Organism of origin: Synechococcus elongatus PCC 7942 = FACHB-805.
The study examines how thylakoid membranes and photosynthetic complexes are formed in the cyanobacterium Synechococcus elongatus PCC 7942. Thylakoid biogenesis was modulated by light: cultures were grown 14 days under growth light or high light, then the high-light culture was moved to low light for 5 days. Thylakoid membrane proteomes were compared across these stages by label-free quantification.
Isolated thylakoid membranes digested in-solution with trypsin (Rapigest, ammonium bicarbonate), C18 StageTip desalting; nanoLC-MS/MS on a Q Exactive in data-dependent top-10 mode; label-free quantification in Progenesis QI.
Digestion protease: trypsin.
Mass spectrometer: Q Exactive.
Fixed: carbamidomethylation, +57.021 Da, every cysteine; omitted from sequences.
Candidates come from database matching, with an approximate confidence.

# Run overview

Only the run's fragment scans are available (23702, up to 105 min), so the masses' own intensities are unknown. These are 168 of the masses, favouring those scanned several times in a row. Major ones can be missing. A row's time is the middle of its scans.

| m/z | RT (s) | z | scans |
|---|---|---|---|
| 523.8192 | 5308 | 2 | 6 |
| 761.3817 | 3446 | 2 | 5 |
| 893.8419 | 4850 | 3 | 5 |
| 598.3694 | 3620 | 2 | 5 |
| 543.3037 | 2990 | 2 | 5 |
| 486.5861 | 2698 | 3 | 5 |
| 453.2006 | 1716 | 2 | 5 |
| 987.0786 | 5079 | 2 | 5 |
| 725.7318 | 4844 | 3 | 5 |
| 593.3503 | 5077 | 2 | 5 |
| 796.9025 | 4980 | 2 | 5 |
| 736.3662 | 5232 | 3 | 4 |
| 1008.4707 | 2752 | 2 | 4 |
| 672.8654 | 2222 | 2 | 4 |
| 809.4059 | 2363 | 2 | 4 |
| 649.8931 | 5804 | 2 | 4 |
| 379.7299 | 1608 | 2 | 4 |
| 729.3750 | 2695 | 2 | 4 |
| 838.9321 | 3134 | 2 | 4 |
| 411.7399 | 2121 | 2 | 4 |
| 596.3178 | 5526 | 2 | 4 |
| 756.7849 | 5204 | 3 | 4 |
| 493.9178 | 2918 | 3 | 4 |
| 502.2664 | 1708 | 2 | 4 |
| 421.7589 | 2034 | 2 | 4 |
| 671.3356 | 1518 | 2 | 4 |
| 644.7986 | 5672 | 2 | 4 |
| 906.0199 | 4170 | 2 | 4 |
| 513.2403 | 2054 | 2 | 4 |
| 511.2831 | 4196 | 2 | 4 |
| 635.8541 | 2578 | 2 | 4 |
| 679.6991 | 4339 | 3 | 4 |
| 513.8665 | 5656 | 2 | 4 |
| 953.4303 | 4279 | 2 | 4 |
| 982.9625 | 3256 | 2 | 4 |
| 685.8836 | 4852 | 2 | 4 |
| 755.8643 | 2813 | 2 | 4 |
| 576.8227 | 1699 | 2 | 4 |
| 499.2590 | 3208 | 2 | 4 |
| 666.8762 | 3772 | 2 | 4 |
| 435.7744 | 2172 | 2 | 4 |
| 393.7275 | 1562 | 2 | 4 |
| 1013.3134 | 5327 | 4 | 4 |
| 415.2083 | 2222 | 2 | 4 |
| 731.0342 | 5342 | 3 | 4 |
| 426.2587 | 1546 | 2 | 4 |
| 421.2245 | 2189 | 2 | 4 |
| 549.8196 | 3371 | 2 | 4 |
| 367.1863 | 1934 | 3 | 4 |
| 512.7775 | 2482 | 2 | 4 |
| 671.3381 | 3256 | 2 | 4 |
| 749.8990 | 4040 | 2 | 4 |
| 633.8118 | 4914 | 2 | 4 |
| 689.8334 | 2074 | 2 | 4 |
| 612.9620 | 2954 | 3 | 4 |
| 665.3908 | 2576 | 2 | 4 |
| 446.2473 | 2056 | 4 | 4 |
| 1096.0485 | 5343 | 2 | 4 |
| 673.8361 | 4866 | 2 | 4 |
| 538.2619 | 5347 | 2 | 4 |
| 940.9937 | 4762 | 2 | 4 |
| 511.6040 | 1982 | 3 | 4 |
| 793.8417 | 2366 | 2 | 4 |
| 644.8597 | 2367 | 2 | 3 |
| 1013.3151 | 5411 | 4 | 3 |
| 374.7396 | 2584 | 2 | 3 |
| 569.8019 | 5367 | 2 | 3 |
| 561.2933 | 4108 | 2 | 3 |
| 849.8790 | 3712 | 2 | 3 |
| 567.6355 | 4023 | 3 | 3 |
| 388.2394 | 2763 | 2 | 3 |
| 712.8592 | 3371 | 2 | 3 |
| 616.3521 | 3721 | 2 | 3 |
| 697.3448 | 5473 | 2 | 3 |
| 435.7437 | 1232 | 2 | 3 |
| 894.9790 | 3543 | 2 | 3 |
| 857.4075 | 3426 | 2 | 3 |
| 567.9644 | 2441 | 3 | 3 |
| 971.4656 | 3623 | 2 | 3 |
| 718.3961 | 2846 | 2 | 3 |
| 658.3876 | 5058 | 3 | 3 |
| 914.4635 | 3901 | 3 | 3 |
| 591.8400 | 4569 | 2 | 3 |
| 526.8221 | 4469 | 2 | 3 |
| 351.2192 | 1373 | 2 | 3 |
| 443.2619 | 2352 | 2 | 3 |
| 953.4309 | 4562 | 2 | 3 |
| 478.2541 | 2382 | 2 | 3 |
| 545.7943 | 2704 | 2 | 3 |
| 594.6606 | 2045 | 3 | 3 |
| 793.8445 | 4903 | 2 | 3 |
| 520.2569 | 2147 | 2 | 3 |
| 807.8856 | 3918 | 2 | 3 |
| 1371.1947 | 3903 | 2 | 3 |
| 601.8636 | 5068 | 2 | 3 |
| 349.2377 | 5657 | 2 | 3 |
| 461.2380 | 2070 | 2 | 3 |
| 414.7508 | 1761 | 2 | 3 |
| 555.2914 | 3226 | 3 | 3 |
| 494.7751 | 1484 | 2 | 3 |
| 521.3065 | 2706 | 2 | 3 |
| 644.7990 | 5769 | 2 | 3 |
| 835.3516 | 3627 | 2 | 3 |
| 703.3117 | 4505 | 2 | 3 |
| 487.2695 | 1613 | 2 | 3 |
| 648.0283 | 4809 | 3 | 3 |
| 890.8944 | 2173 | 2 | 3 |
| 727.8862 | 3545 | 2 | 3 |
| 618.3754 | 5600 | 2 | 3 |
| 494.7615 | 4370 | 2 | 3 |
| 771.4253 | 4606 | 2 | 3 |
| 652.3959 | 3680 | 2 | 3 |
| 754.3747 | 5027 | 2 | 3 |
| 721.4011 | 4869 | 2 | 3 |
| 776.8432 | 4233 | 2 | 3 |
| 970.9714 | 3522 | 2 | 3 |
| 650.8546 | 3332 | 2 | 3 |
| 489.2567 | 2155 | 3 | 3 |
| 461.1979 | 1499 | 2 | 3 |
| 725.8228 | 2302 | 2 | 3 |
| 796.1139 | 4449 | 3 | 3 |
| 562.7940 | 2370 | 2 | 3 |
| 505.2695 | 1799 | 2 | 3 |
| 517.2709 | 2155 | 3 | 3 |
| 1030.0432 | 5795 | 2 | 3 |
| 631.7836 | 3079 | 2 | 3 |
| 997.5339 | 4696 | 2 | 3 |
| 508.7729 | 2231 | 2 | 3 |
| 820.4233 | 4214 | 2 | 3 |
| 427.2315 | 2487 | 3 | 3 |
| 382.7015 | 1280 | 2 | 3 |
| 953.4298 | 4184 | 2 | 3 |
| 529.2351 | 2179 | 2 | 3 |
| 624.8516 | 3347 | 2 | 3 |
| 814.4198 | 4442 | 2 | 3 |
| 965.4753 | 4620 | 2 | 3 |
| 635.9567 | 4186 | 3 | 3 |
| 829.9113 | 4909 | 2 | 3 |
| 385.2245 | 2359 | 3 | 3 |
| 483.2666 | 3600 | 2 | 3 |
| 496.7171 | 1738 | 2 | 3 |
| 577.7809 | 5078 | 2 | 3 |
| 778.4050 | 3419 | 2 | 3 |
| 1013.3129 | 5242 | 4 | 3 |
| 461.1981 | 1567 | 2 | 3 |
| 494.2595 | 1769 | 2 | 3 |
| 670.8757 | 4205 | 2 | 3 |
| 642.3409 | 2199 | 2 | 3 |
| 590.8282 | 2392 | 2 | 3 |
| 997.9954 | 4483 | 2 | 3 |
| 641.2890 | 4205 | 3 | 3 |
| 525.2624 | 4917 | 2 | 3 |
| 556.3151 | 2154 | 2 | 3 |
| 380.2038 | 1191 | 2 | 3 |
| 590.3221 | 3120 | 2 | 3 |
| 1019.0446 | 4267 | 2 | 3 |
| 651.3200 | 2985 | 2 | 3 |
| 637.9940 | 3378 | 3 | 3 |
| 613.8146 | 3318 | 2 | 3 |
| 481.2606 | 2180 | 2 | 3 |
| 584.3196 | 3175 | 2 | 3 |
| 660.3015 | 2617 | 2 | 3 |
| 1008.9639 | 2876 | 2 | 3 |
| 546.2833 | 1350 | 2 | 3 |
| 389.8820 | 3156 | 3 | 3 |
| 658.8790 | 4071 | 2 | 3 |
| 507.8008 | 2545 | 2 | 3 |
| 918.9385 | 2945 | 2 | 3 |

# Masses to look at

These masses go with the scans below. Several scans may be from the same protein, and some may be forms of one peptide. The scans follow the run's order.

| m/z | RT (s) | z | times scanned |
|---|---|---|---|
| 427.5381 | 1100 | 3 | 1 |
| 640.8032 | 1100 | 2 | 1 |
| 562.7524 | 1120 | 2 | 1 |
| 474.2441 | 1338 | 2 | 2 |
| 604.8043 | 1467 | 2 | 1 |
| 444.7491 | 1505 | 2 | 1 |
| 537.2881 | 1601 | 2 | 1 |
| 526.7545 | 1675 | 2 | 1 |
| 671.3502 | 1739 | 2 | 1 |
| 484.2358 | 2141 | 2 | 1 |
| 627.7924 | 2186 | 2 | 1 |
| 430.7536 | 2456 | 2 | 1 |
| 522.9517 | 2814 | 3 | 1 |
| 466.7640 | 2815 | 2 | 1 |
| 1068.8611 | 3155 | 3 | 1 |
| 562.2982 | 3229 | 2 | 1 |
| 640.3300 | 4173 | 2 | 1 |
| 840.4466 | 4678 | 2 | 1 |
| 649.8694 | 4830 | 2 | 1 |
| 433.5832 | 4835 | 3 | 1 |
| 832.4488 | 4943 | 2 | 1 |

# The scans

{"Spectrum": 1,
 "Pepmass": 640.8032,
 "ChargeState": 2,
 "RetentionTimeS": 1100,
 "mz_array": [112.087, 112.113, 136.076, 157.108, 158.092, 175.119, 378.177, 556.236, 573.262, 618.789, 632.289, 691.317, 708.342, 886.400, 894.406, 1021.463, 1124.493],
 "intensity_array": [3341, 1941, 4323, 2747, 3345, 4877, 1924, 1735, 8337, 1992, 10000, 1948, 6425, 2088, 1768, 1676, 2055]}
Call: RTEADQGQYGR 99%
Protein: DNA-directed RNA polymerase subunit alpha (rpoA, Q31L30)
Assigned peaks: {"112.087": "imm R-NH3", "136.076": "imm Y", "157.108": "y1-H2O", "158.092": "y1-NH3", "175.119": "y1", "378.177": "y3-NH3", "556.236": "b5-NH3", "573.262": "b5", "632.289": "p-NH3++", "691.317": "y6-NH3", "708.342": "y6", "886.400": "b8", "894.406": "y8", "1124.493": "y10"}

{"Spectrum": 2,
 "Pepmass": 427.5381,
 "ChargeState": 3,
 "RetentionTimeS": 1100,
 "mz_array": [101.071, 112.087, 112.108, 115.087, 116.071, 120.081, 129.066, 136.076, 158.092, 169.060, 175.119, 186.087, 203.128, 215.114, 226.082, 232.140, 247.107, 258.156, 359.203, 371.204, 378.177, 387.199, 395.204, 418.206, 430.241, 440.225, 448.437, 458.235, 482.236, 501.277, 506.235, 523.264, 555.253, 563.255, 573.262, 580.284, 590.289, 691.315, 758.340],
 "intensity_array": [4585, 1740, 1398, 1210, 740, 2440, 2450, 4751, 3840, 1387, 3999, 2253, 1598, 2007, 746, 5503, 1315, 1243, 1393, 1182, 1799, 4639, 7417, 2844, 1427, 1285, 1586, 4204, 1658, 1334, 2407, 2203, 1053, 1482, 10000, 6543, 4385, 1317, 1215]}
Call: RTEADQGQYGR 99%
Protein: DNA-directed RNA polymerase subunit alpha (rpoA, Q31L30)
Assigned peaks: {"101.071": "imm Q", "112.087": "imm R-NH3", "136.076": "imm Y", "158.092": "y1-NH3", "175.119": "y1", "186.087": "int QG", "215.114": "y2-NH3", "232.140": "y2", "258.156": "b2", "359.203": "a3", "378.177": "y3-NH3", "387.199": "b3", "395.204": "y3", "430.241": "a4", "440.225": "b4-H2O", "458.235": "b4", "506.235": "y4-NH3", "523.264": "y4", "555.253": "b5-H2O", "563.255": "y5-NH3", "573.262": "b5", "580.284": "y5", "691.315": "y6-NH3", "758.340": "b7"}

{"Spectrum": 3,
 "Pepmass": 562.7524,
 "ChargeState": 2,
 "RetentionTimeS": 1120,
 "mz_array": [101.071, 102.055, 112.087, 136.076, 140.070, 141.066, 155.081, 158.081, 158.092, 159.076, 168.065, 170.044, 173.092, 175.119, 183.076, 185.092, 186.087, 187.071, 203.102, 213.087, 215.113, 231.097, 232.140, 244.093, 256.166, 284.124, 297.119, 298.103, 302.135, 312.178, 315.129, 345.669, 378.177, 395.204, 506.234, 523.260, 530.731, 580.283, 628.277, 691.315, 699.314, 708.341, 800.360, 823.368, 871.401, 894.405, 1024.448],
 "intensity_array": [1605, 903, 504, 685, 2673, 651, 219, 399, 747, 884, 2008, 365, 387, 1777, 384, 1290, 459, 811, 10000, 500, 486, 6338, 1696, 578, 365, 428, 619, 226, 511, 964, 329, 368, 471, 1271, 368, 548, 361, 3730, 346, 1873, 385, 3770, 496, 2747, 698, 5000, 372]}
Against scan 1, the neutral mass is about 156.10 Da lighter. Recurring here: scan 1's y1, y6 and y8.
Call: TEADQGQYGR 99%
Protein: DNA-directed RNA polymerase subunit alpha (rpoA, Q31L30)
Assigned peaks: {"101.071": "imm Q", "102.055": "imm E", "112.087": "imm R-NH3", "136.076": "imm Y", "158.092": "y1-NH3", "159.076": "int AD-CO", "175.119": "y1", "186.087": "int QG", "187.071": "int AD", "203.102": "a2", "213.087": "b2-H2O", "215.113": "y2-NH3", "231.097": "b2", "232.140": "y2", "244.093": "int DQ", "284.124": "b3-H2O", "302.135": "b3", "315.129": "int ADQ", "378.177": "y3-NH3", "395.204": "y3", "506.234": "y4-NH3", "523.260": "y4", "580.283": "y5", "691.315": "y6-NH3", "708.341": "y6", "823.368": "y7", "894.405": "y8"}

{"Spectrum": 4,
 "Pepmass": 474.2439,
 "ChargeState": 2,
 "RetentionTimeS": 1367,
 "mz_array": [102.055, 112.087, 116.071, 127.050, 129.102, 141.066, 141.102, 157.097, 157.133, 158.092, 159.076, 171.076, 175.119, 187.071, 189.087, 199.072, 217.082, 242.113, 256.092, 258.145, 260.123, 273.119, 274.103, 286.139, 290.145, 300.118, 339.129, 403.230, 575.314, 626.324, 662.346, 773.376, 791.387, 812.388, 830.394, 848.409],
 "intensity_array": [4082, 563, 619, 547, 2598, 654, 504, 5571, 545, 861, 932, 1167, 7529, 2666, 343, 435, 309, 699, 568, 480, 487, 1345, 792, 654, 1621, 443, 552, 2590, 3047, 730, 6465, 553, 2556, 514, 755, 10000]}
Call: VGESTAIDR 99%
Protein: DNA-directed RNA polymerase subunit alpha (rpoA, Q31L30)
Assigned peaks: {"102.055": "imm E", "112.087": "imm R-NH3", "129.102": "a2", "157.097": "b2", "158.092": "y1-NH3", "159.076": "int GE-CO", "171.076": "int ST-H2O", "175.119": "y1", "187.071": "int GE", "189.087": "int ST", "199.072": "int ES-H2O", "217.082": "int ES", "242.113": "int STA-H2O", "256.092": "int GES-H2O", "258.145": "a3", "260.123": "int STA", "273.119": "y2-NH3", "274.103": "int GES", "286.139": "b3", "290.145": "y2", "403.230": "y3", "575.314": "y5", "662.346": "y6", "791.387": "y7", "830.394": "y8-H2O", "848.409": "y8"}

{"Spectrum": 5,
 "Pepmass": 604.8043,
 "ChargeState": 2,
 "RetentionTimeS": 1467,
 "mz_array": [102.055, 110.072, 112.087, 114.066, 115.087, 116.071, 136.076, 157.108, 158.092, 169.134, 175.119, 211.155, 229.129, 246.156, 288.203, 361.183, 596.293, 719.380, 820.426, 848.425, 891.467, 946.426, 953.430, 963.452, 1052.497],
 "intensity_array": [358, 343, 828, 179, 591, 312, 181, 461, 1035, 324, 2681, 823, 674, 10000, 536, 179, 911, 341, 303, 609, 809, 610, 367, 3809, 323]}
Call: RVNYSVEDAR 99%
Protein: DNA-directed RNA polymerase subunit alpha (rpoA, Q31L30)
Assigned peaks: {"102.055": "imm E", "112.087": "imm R-NH3", "136.076": "imm Y", "157.108": "y1-H2O", "158.092": "y1-NH3", "175.119": "y1", "229.129": "y2-NH3", "246.156": "y2", "361.183": "y3", "596.293": "p-NH3++", "719.380": "b6", "820.426": "a7", "848.425": "b7", "946.426": "b8-NH3", "953.430": "y8", "963.452": "b8", "1052.497": "y9"}

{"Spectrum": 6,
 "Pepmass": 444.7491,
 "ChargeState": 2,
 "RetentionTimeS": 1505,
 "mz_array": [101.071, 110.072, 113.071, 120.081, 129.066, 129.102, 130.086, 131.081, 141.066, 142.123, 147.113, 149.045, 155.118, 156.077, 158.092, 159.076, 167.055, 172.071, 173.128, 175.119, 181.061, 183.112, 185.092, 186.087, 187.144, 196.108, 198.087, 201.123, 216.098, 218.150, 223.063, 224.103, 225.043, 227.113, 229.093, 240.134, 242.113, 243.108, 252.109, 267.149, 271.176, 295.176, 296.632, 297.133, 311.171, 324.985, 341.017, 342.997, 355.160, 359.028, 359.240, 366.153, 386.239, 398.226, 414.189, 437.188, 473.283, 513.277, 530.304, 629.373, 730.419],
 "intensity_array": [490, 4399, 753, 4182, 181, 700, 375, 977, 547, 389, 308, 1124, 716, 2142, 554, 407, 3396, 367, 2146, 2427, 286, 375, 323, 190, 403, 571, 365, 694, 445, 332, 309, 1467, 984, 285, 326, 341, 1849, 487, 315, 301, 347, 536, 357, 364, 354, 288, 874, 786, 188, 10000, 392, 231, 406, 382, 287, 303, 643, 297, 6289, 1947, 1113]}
Call: GTTVGNALR 99%
Protein: DNA-directed RNA polymerase subunit alpha (rpoA, Q31L30)
Assigned peaks: {"131.081": "a2", "141.066": "b2-H2O", "158.092": "y1-NH3", "159.076": "b2", "175.119": "y1", "242.113": "b3-H2O", "243.108": "int GNA", "271.176": "y2-NH3", "359.240": "y3", "473.283": "y4", "513.277": "y5-NH3", "530.304": "y5", "629.373": "y6", "730.419": "y7"}

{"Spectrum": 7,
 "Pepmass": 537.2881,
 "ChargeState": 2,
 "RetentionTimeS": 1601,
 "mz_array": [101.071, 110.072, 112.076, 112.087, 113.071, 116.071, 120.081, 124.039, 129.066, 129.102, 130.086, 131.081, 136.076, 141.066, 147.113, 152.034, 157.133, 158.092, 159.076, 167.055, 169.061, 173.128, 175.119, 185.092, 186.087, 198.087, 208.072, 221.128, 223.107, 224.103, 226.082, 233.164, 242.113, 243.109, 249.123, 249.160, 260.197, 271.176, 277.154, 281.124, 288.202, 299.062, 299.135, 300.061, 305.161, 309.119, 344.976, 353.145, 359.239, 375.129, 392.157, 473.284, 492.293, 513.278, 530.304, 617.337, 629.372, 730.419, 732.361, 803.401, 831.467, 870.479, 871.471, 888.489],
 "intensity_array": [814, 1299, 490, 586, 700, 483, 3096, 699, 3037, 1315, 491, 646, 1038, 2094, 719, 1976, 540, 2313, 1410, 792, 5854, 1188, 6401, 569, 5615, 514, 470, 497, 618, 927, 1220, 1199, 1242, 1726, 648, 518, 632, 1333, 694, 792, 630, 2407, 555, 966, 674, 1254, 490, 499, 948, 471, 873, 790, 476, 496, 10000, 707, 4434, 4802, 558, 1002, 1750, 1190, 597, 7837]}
Compared with scan 6, the neutral mass is about 185.08 Da heavier. The peaks in common include scan 6's y1, y3, y4, y5, y6 and y7.
Call: GQGTTVGNALR 99%
Protein: DNA-directed RNA polymerase subunit alpha (rpoA, Q31L30)
Assigned peaks: {"101.071": "imm Q", "112.087": "imm R-NH3", "131.081": "int GT-CO", "141.066": "int GT-H2O", "158.092": "a2", "159.076": "int GT", "169.061": "b2-NH3", "175.119": "y1", "186.087": "b2", "226.082": "b3-NH3", "243.109": "b3", "271.176": "y2-NH3", "288.202": "y2", "359.239": "y3", "473.284": "y4", "513.278": "y5-NH3", "530.304": "y5", "629.372": "y6", "730.419": "y7", "831.467": "y8", "870.479": "y9-H2O", "888.489": "y9"}

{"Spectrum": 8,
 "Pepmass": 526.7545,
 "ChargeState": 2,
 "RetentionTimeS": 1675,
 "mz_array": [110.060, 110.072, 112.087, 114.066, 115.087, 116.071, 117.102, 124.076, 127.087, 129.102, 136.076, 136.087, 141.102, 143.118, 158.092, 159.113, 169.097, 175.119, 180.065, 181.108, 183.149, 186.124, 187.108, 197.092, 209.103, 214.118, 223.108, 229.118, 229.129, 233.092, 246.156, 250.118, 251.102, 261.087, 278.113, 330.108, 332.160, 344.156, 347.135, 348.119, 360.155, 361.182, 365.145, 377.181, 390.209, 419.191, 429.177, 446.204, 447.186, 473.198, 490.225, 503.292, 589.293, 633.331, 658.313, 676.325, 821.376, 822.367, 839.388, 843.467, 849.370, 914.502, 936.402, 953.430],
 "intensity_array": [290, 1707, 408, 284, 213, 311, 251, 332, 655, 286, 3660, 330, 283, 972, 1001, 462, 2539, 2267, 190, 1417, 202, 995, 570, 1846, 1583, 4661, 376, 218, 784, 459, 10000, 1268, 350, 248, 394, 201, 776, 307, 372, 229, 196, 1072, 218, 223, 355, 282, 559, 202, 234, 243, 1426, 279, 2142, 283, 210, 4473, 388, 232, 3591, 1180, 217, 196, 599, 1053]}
Compared with scan 5, this peptide measures about 156.10 Da lighter. Recurring here: scan 5's y1, y2, y3 and y8.
Call: VNYSVEDAR 99%
Protein: DNA-directed RNA polymerase subunit alpha (rpoA, Q31L30)
Assigned peaks: {"112.087": "imm R-NH3", "136.076": "imm Y", "158.092": "y1-NH3", "159.113": "int SV-CO", "169.097": "int SV-H2O", "175.119": "y1", "186.124": "a2", "187.108": "int SV", "197.092": "b2-NH3", "214.118": "b2", "223.108": "int YS-CO", "229.118": "int VE", "229.129": "y2-NH3", "233.092": "int YS-H2O", "246.156": "y2", "250.118": "int NY-CO", "251.102": "int YS", "278.113": "int NY", "344.156": "y3-NH3", "347.135": "int NYS-H2O", "360.155": "b3-NH3", "361.182": "y3", "365.145": "int NYS", "377.181": "b3", "446.204": "b4-H2O", "447.186": "b4-NH3", "473.198": "y4-NH3", "490.225": "y4", "589.293": "y5", "658.313": "y6-H2O", "676.325": "y6", "821.376": "y7-H2O", "822.367": "y7-NH3", "839.388": "y7", "936.402": "y8-NH3", "953.430": "y8"}

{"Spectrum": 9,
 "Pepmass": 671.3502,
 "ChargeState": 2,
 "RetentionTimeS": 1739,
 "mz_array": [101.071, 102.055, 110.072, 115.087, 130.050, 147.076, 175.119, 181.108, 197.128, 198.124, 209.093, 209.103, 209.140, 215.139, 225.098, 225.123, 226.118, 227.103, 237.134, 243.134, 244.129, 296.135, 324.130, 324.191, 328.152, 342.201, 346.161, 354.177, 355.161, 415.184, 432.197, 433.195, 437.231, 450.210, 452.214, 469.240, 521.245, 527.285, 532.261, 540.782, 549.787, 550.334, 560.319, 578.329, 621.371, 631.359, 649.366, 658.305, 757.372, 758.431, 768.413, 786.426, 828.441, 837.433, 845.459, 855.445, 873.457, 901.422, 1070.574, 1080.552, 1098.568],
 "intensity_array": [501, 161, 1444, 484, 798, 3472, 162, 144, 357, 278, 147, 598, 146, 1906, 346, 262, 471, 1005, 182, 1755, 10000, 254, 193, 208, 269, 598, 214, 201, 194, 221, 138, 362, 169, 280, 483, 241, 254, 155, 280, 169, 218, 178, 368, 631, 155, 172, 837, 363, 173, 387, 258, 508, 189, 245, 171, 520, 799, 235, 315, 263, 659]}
Call: ELVVHAHSPQPQ 99%
Protein: DNA-directed RNA polymerase subunit alpha (rpoA, Q31L30)
Assigned peaks: {"101.071": "imm Q", "102.055": "a1", "110.072": "imm H", "130.050": "y1-NH3", "147.076": "y1", "181.108": "int HA-CO", "209.103": "int HA", "209.140": "int VH-CO", "215.139": "a2", "225.098": "int HS", "225.123": "b2-H2O", "226.118": "y2-H2O", "227.103": "y2-NH3", "237.134": "int VH", "243.134": "b2", "244.129": "y2", "296.135": "int AHS", "324.191": "b3-H2O", "342.201": "b3", "346.161": "int HAH", "354.177": "y3-H2O", "355.161": "y3-NH3", "433.195": "int HAHS", "437.231": "b8++", "450.210": "int HSPQ", "452.214": "y4-NH3", "469.240": "y4", "540.782": "b10-H2O++", "549.787": "b10++", "550.334": "a5", "560.319": "b5-H2O", "578.329": "b5", "621.371": "a6", "631.359": "b6-H2O", "649.366": "b6", "758.431": "a7", "768.413": "b7-H2O", "786.426": "b7", "845.459": "a8", "855.445": "b8-H2O", "873.457": "b8", "901.422": "y8", "1070.574": "a10", "1080.552": "b10-H2O", "1098.568": "b10"}

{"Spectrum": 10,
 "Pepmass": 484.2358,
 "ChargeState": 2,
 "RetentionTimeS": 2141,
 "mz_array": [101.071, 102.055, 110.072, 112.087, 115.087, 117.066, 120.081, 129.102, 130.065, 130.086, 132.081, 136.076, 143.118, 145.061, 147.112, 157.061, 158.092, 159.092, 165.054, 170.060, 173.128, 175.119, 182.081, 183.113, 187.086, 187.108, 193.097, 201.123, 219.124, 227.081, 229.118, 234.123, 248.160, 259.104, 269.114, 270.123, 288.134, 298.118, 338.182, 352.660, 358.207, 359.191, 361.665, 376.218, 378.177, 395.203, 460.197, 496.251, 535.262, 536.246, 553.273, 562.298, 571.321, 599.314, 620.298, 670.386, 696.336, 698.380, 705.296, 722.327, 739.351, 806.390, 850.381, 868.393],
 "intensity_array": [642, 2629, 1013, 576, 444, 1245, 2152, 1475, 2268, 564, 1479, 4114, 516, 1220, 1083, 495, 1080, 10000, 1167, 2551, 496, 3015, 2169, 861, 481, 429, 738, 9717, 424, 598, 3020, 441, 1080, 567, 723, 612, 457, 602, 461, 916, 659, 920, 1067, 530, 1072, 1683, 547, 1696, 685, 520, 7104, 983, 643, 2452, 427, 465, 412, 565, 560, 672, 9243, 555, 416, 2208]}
Call: VEWGTGYR 99%
Protein: DNA-directed RNA polymerase subunit alpha (rpoA, Q31L30)
Assigned peaks: {"102.055": "imm E", "112.087": "imm R-NH3", "136.076": "imm Y", "158.092": "y1-NH3", "159.092": "imm W", "175.119": "y1", "201.123": "a2", "229.118": "b2", "338.182": "y2", "361.665": "y6-NH3++", "378.177": "y3-NH3", "395.203": "y3", "496.251": "y4", "535.262": "y5-H2O", "536.246": "y5-NH3", "553.273": "y5", "722.327": "y6-NH3", "739.351": "y6", "850.381": "y7-H2O", "868.393": "y7"}

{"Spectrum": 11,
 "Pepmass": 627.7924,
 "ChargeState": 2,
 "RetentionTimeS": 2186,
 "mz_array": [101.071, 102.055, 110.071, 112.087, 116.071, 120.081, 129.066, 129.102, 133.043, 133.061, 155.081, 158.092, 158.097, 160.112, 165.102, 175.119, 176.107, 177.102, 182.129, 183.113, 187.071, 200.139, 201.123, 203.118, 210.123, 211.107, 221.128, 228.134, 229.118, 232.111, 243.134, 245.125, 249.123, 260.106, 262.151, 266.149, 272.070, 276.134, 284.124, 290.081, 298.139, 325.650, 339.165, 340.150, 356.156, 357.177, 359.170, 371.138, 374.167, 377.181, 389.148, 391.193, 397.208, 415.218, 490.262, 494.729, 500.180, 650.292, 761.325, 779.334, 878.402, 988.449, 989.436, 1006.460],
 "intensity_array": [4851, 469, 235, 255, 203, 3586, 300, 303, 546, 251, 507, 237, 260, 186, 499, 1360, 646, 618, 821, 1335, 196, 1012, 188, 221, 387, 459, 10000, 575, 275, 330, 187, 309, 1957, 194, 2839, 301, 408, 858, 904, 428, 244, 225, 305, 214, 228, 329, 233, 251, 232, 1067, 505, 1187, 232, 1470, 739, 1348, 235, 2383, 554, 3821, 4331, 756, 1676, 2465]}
Call: TFQVECVESR 99%
Protein: DNA-directed RNA polymerase subunit alpha (rpoA, Q31L30)
Assigned peaks: {"101.071": "imm Q", "102.055": "imm E", "112.087": "imm R-NH3", "120.081": "imm F", "133.043": "imm C(cam)", "158.092": "y1-NH3", "175.119": "y1", "200.139": "int QV-CO", "201.123": "int VE-CO", "211.107": "int VE-H2O", "221.128": "a2", "228.134": "int QV", "229.118": "int VE", "232.111": "int CV-CO", "245.125": "y2-NH3", "249.123": "b2", "260.106": "int CV", "262.151": "y2", "272.070": "int EC-H2O", "276.134": "int FQ", "290.081": "int EC", "325.650": "y5++", "339.165": "int QVE-H2O", "357.177": "int QVE", "359.170": "b3-H2O", "371.138": "int VEC-H2O", "374.167": "y3-NH3", "377.181": "b3", "389.148": "int VEC", "391.193": "y3", "490.262": "y4", "494.729": "y8-H2O++", "650.292": "y5", "761.325": "y6-H2O", "779.334": "y6", "878.402": "y7", "988.449": "y8-H2O", "989.436": "y8-NH3", "1006.460": "y8"}

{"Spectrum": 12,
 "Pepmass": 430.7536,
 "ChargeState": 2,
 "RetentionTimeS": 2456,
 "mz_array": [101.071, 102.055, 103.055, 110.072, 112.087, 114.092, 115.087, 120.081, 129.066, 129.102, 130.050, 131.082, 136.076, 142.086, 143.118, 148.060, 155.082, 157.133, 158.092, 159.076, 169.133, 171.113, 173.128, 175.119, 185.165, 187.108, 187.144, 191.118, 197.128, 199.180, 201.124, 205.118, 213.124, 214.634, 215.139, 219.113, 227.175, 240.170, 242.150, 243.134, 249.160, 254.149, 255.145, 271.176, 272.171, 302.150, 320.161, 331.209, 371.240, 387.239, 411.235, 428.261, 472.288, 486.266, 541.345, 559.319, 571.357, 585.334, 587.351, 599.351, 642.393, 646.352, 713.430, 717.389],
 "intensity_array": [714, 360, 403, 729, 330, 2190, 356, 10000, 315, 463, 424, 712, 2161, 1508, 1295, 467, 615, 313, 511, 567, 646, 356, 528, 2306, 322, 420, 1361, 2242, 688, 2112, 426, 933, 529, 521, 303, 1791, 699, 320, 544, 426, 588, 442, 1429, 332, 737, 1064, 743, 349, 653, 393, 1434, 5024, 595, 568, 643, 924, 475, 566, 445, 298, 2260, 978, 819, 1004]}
Call: FATIPGVR 99%
Protein: DNA-directed RNA polymerase subunit alpha (rpoA, Q31L30)
Assigned peaks: {"112.087": "imm R-NH3", "120.081": "imm F", "155.082": "int PG", "158.092": "y1-NH3", "175.119": "y1", "187.144": "int TI-CO", "191.118": "a2", "197.128": "int TI-H2O", "214.634": "y4++", "215.139": "int TI", "219.113": "b2", "254.149": "int PGV", "271.176": "y5++", "302.150": "b3-H2O", "320.161": "b3", "331.209": "y3", "411.235": "y4-NH3", "428.261": "y4", "541.345": "y5", "642.393": "y6", "713.430": "y7"}

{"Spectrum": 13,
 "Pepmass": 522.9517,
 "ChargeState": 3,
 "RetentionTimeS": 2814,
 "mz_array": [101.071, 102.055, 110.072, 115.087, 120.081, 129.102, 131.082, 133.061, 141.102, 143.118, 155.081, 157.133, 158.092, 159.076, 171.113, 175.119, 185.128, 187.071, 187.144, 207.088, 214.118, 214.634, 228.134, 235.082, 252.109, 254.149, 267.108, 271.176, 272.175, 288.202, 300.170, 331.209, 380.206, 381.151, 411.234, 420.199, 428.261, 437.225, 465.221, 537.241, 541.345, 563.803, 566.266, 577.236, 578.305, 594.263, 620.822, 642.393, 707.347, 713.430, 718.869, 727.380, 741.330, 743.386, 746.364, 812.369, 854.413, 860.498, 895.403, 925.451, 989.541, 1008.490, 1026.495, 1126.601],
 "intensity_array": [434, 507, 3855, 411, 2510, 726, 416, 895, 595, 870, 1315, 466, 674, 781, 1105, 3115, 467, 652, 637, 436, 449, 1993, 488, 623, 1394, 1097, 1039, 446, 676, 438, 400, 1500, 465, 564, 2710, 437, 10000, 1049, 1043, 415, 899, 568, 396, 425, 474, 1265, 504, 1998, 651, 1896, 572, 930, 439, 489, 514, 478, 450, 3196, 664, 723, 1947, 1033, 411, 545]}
Relative to scan 12, the neutral mass is about 706.34 Da heavier. Recurring here: scan 12's y1, y3, y4, y4++, y5, y5++, y6 and y7. Shifted by that mass: scan 12's b2 to 925.451 (b9 here), b3 to 1026.495 (b10 here).
Call: IGGVNHEFATIPGVR 99%
Protein: DNA-directed RNA polymerase subunit alpha (rpoA, Q31L30)
Assigned peaks: {"102.055": "imm E", "110.072": "imm H", "120.081": "imm F", "143.118": "a2", "155.081": "int PG", "158.092": "y1-NH3", "171.113": "b2", "175.119": "y1", "214.118": "int VN", "214.634": "y4++", "228.134": "b3", "252.109": "int NH", "254.149": "int PGV", "267.108": "int HE", "271.176": "y5++", "331.209": "y3", "381.151": "int NHE", "411.234": "y4-NH3", "428.261": "y4", "541.345": "y5", "563.803": "y10++", "578.305": "b6", "620.822": "y11++", "642.393": "y6", "707.347": "b7", "713.430": "y7", "718.869": "y14-NH3++", "727.380": "y14++", "854.413": "b8", "860.498": "y8", "925.451": "b9", "989.541": "y9", "1008.490": "b10-H2O", "1026.495": "b10", "1126.601": "y10"}

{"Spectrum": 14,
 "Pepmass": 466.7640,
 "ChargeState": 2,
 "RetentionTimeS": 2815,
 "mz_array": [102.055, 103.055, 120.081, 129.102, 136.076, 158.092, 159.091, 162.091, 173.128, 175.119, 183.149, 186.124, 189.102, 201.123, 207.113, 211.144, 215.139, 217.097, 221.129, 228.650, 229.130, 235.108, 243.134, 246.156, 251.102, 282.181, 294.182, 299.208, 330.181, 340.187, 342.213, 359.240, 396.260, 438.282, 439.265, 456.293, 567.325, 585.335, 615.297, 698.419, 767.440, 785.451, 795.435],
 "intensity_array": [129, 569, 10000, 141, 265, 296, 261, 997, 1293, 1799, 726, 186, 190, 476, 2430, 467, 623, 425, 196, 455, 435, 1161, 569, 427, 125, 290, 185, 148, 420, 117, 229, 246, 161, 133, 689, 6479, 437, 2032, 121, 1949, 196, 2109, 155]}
Call: FSIEPLAR 99%
Protein: DNA-directed RNA polymerase subunit alpha (rpoA, Q31L30)
Assigned peaks: {"102.055": "imm E", "120.081": "imm F", "158.092": "y1-NH3", "173.128": "int SI-CO", "175.119": "y1", "183.149": "int PL-CO", "201.123": "int SI", "207.113": "a2", "211.144": "int PL", "215.139": "int IE-CO", "217.097": "b2-H2O", "228.650": "y4++", "229.130": "y2-NH3", "235.108": "b2", "243.134": "int IE", "246.156": "y2", "282.181": "int PLA", "330.181": "b3-H2O", "340.187": "int IEP", "342.213": "y3-NH3", "359.240": "y3", "438.282": "y4-H2O", "439.265": "y4-NH3", "456.293": "y4", "567.325": "y5-H2O", "585.335": "y5", "698.419": "y6", "767.440": "y7-H2O", "785.451": "y7"}

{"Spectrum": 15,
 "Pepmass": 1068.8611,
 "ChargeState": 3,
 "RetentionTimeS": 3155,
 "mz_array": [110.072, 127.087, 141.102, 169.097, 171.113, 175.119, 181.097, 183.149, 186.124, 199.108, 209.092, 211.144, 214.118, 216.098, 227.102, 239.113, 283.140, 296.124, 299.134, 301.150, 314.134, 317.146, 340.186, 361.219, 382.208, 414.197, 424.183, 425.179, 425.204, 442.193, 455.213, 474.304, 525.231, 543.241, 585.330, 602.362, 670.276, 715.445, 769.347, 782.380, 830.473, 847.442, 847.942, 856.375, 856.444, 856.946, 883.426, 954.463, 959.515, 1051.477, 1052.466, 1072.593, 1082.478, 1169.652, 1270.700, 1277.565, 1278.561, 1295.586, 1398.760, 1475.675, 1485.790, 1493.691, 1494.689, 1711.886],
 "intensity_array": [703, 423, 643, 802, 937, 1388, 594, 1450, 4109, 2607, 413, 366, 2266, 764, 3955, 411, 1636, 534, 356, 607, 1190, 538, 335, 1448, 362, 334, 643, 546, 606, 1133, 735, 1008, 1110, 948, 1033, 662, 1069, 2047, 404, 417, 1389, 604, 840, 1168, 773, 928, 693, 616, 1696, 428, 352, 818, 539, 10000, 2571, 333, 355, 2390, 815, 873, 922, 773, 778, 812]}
Call: NVSVGSTHTADPEPTPESQTPIEDLQLSVR 99%
Protein: DNA-directed RNA polymerase subunit alpha (rpoA, Q31L30)
Assigned peaks: {"110.072": "imm H", "171.113": "int PT-CO", "175.119": "y1", "181.097": "int PT-H2O", "183.149": "int PI-CO", "186.124": "a2", "199.108": "int PT", "209.092": "int PE-H2O", "211.144": "int PI", "214.118": "b2", "216.098": "int SQ", "227.102": "int PE", "239.113": "int TH", "283.140": "b3-H2O", "296.124": "int PES-H2O", "299.134": "int SQT-H2O", "301.150": "b3", "314.134": "int PES", "317.146": "int SQT", "340.186": "int PIE", "361.219": "y3", "382.208": "b4-H2O", "414.197": "int SQTP", "425.179": "int HTAD", "425.204": "int PEPT", "442.193": "int PESQ", "455.213": "int PIED", "474.304": "y4", "543.241": "int PESQT", "585.330": "y10++", "602.362": "y5", "715.445": "y6", "782.380": "b8", "830.473": "y7", "847.442": "y15-H2O++", "847.942": "y15-H2O++ iso1", "856.444": "y15++", "856.946": "y15++ iso1", "883.426": "b9", "954.463": "b10", "959.515": "y8", "1051.477": "b11-H2O", "1052.466": "b11-NH3", "1072.593": "y9", "1169.652": "y10", "1270.700": "y11", "1277.565": "b13-H2O", "1278.561": "b13-NH3", "1295.586": "b13", "1398.760": "y12", "1475.675": "b15-H2O", "1485.790": "y13", "1493.691": "b15", "1494.689": "b15 iso1", "1711.886": "y15"}

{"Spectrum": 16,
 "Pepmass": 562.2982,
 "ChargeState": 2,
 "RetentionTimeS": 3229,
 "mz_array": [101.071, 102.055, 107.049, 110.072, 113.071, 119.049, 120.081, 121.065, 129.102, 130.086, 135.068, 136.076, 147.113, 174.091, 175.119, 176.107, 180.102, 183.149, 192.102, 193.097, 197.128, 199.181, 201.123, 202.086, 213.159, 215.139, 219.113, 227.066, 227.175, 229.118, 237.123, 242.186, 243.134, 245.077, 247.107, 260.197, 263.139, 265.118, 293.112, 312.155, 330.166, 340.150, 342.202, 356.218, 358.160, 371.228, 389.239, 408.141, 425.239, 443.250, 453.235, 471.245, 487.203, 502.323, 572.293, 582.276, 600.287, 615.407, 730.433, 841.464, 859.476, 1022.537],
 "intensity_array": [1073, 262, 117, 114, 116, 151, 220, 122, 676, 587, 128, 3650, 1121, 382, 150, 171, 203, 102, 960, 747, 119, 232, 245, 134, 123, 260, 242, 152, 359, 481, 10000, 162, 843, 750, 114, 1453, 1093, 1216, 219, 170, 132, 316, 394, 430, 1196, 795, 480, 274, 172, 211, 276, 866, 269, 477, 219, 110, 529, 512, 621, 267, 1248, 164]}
Call: TYEDLLEIK 99%
Protein: DNA-directed RNA polymerase subunit alpha (rpoA, Q31L30)
Assigned peaks: {"102.055": "imm E", "129.102": "y1-H2O", "130.086": "y1-NH3", "136.076": "imm Y", "147.113": "y1", "199.181": "int LL-CO", "201.123": "int DL-CO", "215.139": "int LE-CO", "227.066": "int ED-H2O", "227.175": "int LL", "229.118": "int DL", "237.123": "a2", "242.186": "y2-H2O", "243.134": "int LE", "245.077": "int ED", "247.107": "b2-H2O", "260.197": "y2", "265.118": "b2", "293.112": "int YE", "340.150": "int EDL-H2O", "342.202": "int DLL", "356.218": "int LLE", "358.160": "int EDL", "371.228": "y3-H2O", "389.239": "y3", "408.141": "int YED", "471.245": "int EDLL", "502.323": "y4", "615.407": "y5", "730.433": "y6", "841.464": "y7-H2O", "859.476": "y7", "1022.537": "y8"}

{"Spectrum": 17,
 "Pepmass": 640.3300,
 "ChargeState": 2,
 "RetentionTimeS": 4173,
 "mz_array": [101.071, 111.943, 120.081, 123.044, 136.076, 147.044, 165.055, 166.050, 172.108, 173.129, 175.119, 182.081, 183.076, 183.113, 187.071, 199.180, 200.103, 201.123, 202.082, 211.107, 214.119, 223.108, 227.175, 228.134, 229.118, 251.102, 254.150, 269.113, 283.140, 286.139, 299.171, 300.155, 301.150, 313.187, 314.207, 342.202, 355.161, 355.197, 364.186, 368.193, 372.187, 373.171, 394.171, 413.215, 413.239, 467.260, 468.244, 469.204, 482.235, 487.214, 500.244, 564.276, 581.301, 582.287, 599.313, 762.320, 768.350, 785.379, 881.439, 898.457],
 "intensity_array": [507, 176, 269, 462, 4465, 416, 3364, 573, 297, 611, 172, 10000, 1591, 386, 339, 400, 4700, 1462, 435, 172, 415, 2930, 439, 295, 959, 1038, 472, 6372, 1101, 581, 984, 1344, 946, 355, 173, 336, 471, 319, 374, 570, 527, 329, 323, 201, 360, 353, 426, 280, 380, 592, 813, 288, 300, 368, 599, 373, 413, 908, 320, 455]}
Call: AQVNSVADLLSY 99%
Protein: DNA-directed RNA polymerase subunit alpha (rpoA, Q31L30)
Assigned peaks: {"101.071": "imm Q", "136.076": "imm Y", "172.108": "a2", "173.129": "int LS-CO", "182.081": "y1", "183.076": "b2-NH3", "183.113": "int LS-H2O", "187.071": "int AD", "199.180": "int LL-CO", "200.103": "b2", "201.123": "int LS", "202.082": "int NS", "214.119": "int VN", "227.175": "int LL", "228.134": "int QV", "229.118": "int DL", "251.102": "y2-H2O", "269.113": "y2", "283.140": "int VNS-H2O", "286.139": "int VAD", "299.171": "b3", "300.155": "int ADL", "301.150": "int VNS", "314.207": "int LLS", "342.202": "int DLL", "364.186": "y3-H2O", "372.187": "int NSVA", "373.171": "int SVAD", "413.215": "b4", "413.239": "int ADLL", "482.235": "b5-H2O", "500.244": "b5", "581.301": "b6-H2O", "582.287": "b6-NH3", "599.313": "b6", "768.350": "b8-NH3", "785.379": "b8", "881.439": "b9-NH3", "898.457": "b9"}

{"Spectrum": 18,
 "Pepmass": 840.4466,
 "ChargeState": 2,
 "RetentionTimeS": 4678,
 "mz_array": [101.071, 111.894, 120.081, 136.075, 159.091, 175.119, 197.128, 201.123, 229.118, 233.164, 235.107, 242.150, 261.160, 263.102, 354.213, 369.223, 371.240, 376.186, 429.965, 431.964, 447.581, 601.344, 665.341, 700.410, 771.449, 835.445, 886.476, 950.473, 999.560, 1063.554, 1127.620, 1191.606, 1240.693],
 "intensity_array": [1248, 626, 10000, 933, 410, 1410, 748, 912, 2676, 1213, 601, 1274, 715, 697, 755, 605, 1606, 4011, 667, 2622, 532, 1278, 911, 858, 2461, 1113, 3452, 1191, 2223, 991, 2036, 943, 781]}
Call: LDFLQLDAVFM[Oxidation]PVR 99%
Protein: DNA-directed RNA polymerase subunit alpha (rpoA, Q31L30)
Assigned peaks: {"101.071": "imm Q", "120.081": "imm F", "175.119": "y1", "197.128": "int PV", "201.123": "a2", "229.118": "b2", "233.164": "int FL-CO", "235.107": "int DF-CO", "242.150": "int LQ", "261.160": "int FL", "263.102": "int DF", "354.213": "y3-NH3", "371.240": "y3", "376.186": "b3", "601.344": "y5-CH4SO", "665.341": "y5", "700.410": "y6-CH4SO", "771.449": "y7-CH4SO", "835.445": "y7", "886.476": "y8-CH4SO", "950.473": "y8", "999.560": "y9-CH4SO", "1063.554": "y9", "1127.620": "y10-CH4SO", "1191.606": "y10", "1240.693": "y11-CH4SO"}

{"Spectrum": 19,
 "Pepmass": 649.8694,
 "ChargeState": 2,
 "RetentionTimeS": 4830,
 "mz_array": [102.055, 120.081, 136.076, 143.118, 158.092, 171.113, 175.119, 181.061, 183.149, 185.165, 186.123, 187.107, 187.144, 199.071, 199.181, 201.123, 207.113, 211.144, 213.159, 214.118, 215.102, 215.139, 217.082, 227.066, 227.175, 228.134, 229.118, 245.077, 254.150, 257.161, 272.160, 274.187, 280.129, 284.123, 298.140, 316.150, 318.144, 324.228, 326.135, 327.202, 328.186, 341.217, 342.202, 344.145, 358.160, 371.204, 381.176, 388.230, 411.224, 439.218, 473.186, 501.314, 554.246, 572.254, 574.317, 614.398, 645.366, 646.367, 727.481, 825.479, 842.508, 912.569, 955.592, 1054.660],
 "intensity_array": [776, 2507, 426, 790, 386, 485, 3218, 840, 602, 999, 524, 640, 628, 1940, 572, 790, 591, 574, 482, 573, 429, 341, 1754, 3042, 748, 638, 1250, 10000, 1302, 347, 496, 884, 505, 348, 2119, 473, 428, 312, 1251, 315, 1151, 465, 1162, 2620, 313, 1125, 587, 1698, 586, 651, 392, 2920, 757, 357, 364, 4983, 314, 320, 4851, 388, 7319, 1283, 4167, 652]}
Call: EDVLDILLNVR 99%
Protein: DNA-directed RNA polymerase subunit alpha (rpoA, Q31L30)
Assigned peaks: {"102.055": "a1", "158.092": "y1-NH3", "175.119": "y1", "185.165": "int VL-CO", "186.123": "int NV-CO", "187.107": "int DV-CO", "199.181": "int IL-CO", "201.123": "int LD-CO", "213.159": "int VL", "214.118": "int NV", "215.102": "int DV", "217.082": "a2", "227.066": "b2-H2O", "227.175": "int IL", "228.134": "int LN", "229.118": "int LD", "245.077": "b2", "257.161": "y2-NH3", "274.187": "y2", "316.150": "a3", "326.135": "b3-H2O", "327.202": "int LNV", "328.186": "int DVL", "341.217": "int LLN", "342.202": "int LDI", "344.145": "b3", "371.204": "y3-NH3", "388.230": "y3", "439.218": "b4-H2O", "501.314": "y4", "554.246": "b5-H2O", "572.254": "b5", "614.398": "y5", "727.481": "y6", "825.479": "y7-NH3", "842.508": "y7", "955.592": "y8", "1054.660": "y9"}

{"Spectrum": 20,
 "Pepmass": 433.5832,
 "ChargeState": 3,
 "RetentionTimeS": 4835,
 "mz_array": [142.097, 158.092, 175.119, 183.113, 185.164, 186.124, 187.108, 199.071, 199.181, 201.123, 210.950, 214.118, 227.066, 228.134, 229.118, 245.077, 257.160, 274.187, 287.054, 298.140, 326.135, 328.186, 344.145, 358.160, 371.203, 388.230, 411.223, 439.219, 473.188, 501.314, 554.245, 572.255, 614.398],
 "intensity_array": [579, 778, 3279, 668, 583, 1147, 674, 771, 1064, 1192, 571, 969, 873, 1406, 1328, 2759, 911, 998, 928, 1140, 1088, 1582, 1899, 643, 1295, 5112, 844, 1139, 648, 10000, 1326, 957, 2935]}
The same neutral mass as scan 19, at another charge and at about the same time. The peaks in common include that scan's b2, b3, b5, y1, y2, y3, y4 and y5.
Call: EDVLDILLNVR 99%
Protein: DNA-directed RNA polymerase subunit alpha (rpoA, Q31L30)
Assigned peaks: {"158.092": "y1-NH3", "175.119": "y1", "186.124": "int NV-CO", "201.123": "int LD-CO", "214.118": "int NV", "227.066": "b2-H2O", "228.134": "int LN", "229.118": "int LD", "245.077": "b2", "257.160": "y2-NH3", "274.187": "y2", "326.135": "b3-H2O", "328.186": "int DVL", "344.145": "b3", "371.203": "y3-NH3", "388.230": "y3", "439.219": "b4-H2O", "501.314": "y4", "554.245": "b5-H2O", "572.255": "b5", "614.398": "y5"}

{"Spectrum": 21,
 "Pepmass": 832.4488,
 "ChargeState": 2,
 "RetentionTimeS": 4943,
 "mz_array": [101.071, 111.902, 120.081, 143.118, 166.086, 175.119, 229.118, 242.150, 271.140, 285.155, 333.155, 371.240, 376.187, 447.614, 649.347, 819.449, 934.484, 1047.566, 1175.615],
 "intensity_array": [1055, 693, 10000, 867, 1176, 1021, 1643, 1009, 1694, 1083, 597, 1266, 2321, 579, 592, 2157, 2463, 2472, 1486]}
Relative to scan 18, the neutral mass is about 16.00 Da lighter. Recurring here: scan 18's b2, b3, y1 and y3. Shifted by that mass: that scan's y5 to 649.347, y7 to 819.449, y8 to 934.484, y9 to 1047.566, y10 to 1175.615.
Call: LDFLQLDAVFMPVR 99%
Protein: DNA-directed RNA polymerase subunit alpha (rpoA, Q31L30)
Assigned peaks: {"101.071": "imm Q", "120.081": "imm F", "175.119": "y1", "229.118": "b2", "242.150": "int LQ", "371.240": "y3", "376.187": "b3", "649.347": "y5", "819.449": "y7", "934.484": "y8", "1047.566": "y9", "1175.615": "y10"}

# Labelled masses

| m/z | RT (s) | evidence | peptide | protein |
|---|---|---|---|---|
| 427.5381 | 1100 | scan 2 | RTEADQGQYGR | rpoA |
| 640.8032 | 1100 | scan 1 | RTEADQGQYGR | rpoA |
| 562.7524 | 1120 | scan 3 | TEADQGQYGR | rpoA |
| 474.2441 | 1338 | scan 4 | VGESTAIDR | rpoA |
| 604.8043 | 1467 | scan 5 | RVNYSVEDAR | rpoA |
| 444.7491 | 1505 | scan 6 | GTTVGNALR | rpoA |
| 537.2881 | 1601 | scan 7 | GQGTTVGNALR | rpoA |
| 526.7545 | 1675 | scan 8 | VNYSVEDAR | rpoA |
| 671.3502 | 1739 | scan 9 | ELVVHAHSPQPQ | rpoA |
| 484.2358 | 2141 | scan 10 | VEWGTGYR | rpoA |
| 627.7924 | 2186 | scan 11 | TFQVECVESR | rpoA |
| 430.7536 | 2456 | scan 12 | FATIPGVR | rpoA |
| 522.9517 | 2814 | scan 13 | IGGVNHEFATIPGVR | rpoA |
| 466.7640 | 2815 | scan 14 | FSIEPLAR | rpoA |
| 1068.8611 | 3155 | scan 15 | NVSVGSTHTADPEPTPESQTPIEDLQLSVR | rpoA |
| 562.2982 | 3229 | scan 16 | TYEDLLEIK | rpoA |
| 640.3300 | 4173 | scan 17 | AQVNSVADLLSY | rpoA |
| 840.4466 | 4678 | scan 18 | LDFLQLDAVFM[Oxidation]PVR | rpoA |
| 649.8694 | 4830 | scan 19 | EDVLDILLNVR | rpoA |
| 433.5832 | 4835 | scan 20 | EDVLDILLNVR | rpoA |
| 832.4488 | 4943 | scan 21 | LDFLQLDAVFMPVR | rpoA |

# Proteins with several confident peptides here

- Scans 1, 2, 3, 4, 5, 6, 7, 8, 9, 10, 11, 12, 13, 14, 15, 16, 17, 18, 19, 20 and 21: 18 peptides of DNA-directed RNA polymerase subunit alpha (rpoA, Q31L30). These scans cover residues 2-40, 57-94, 141-148, 160-192, 225-254 and 262-282 of its 309 residues.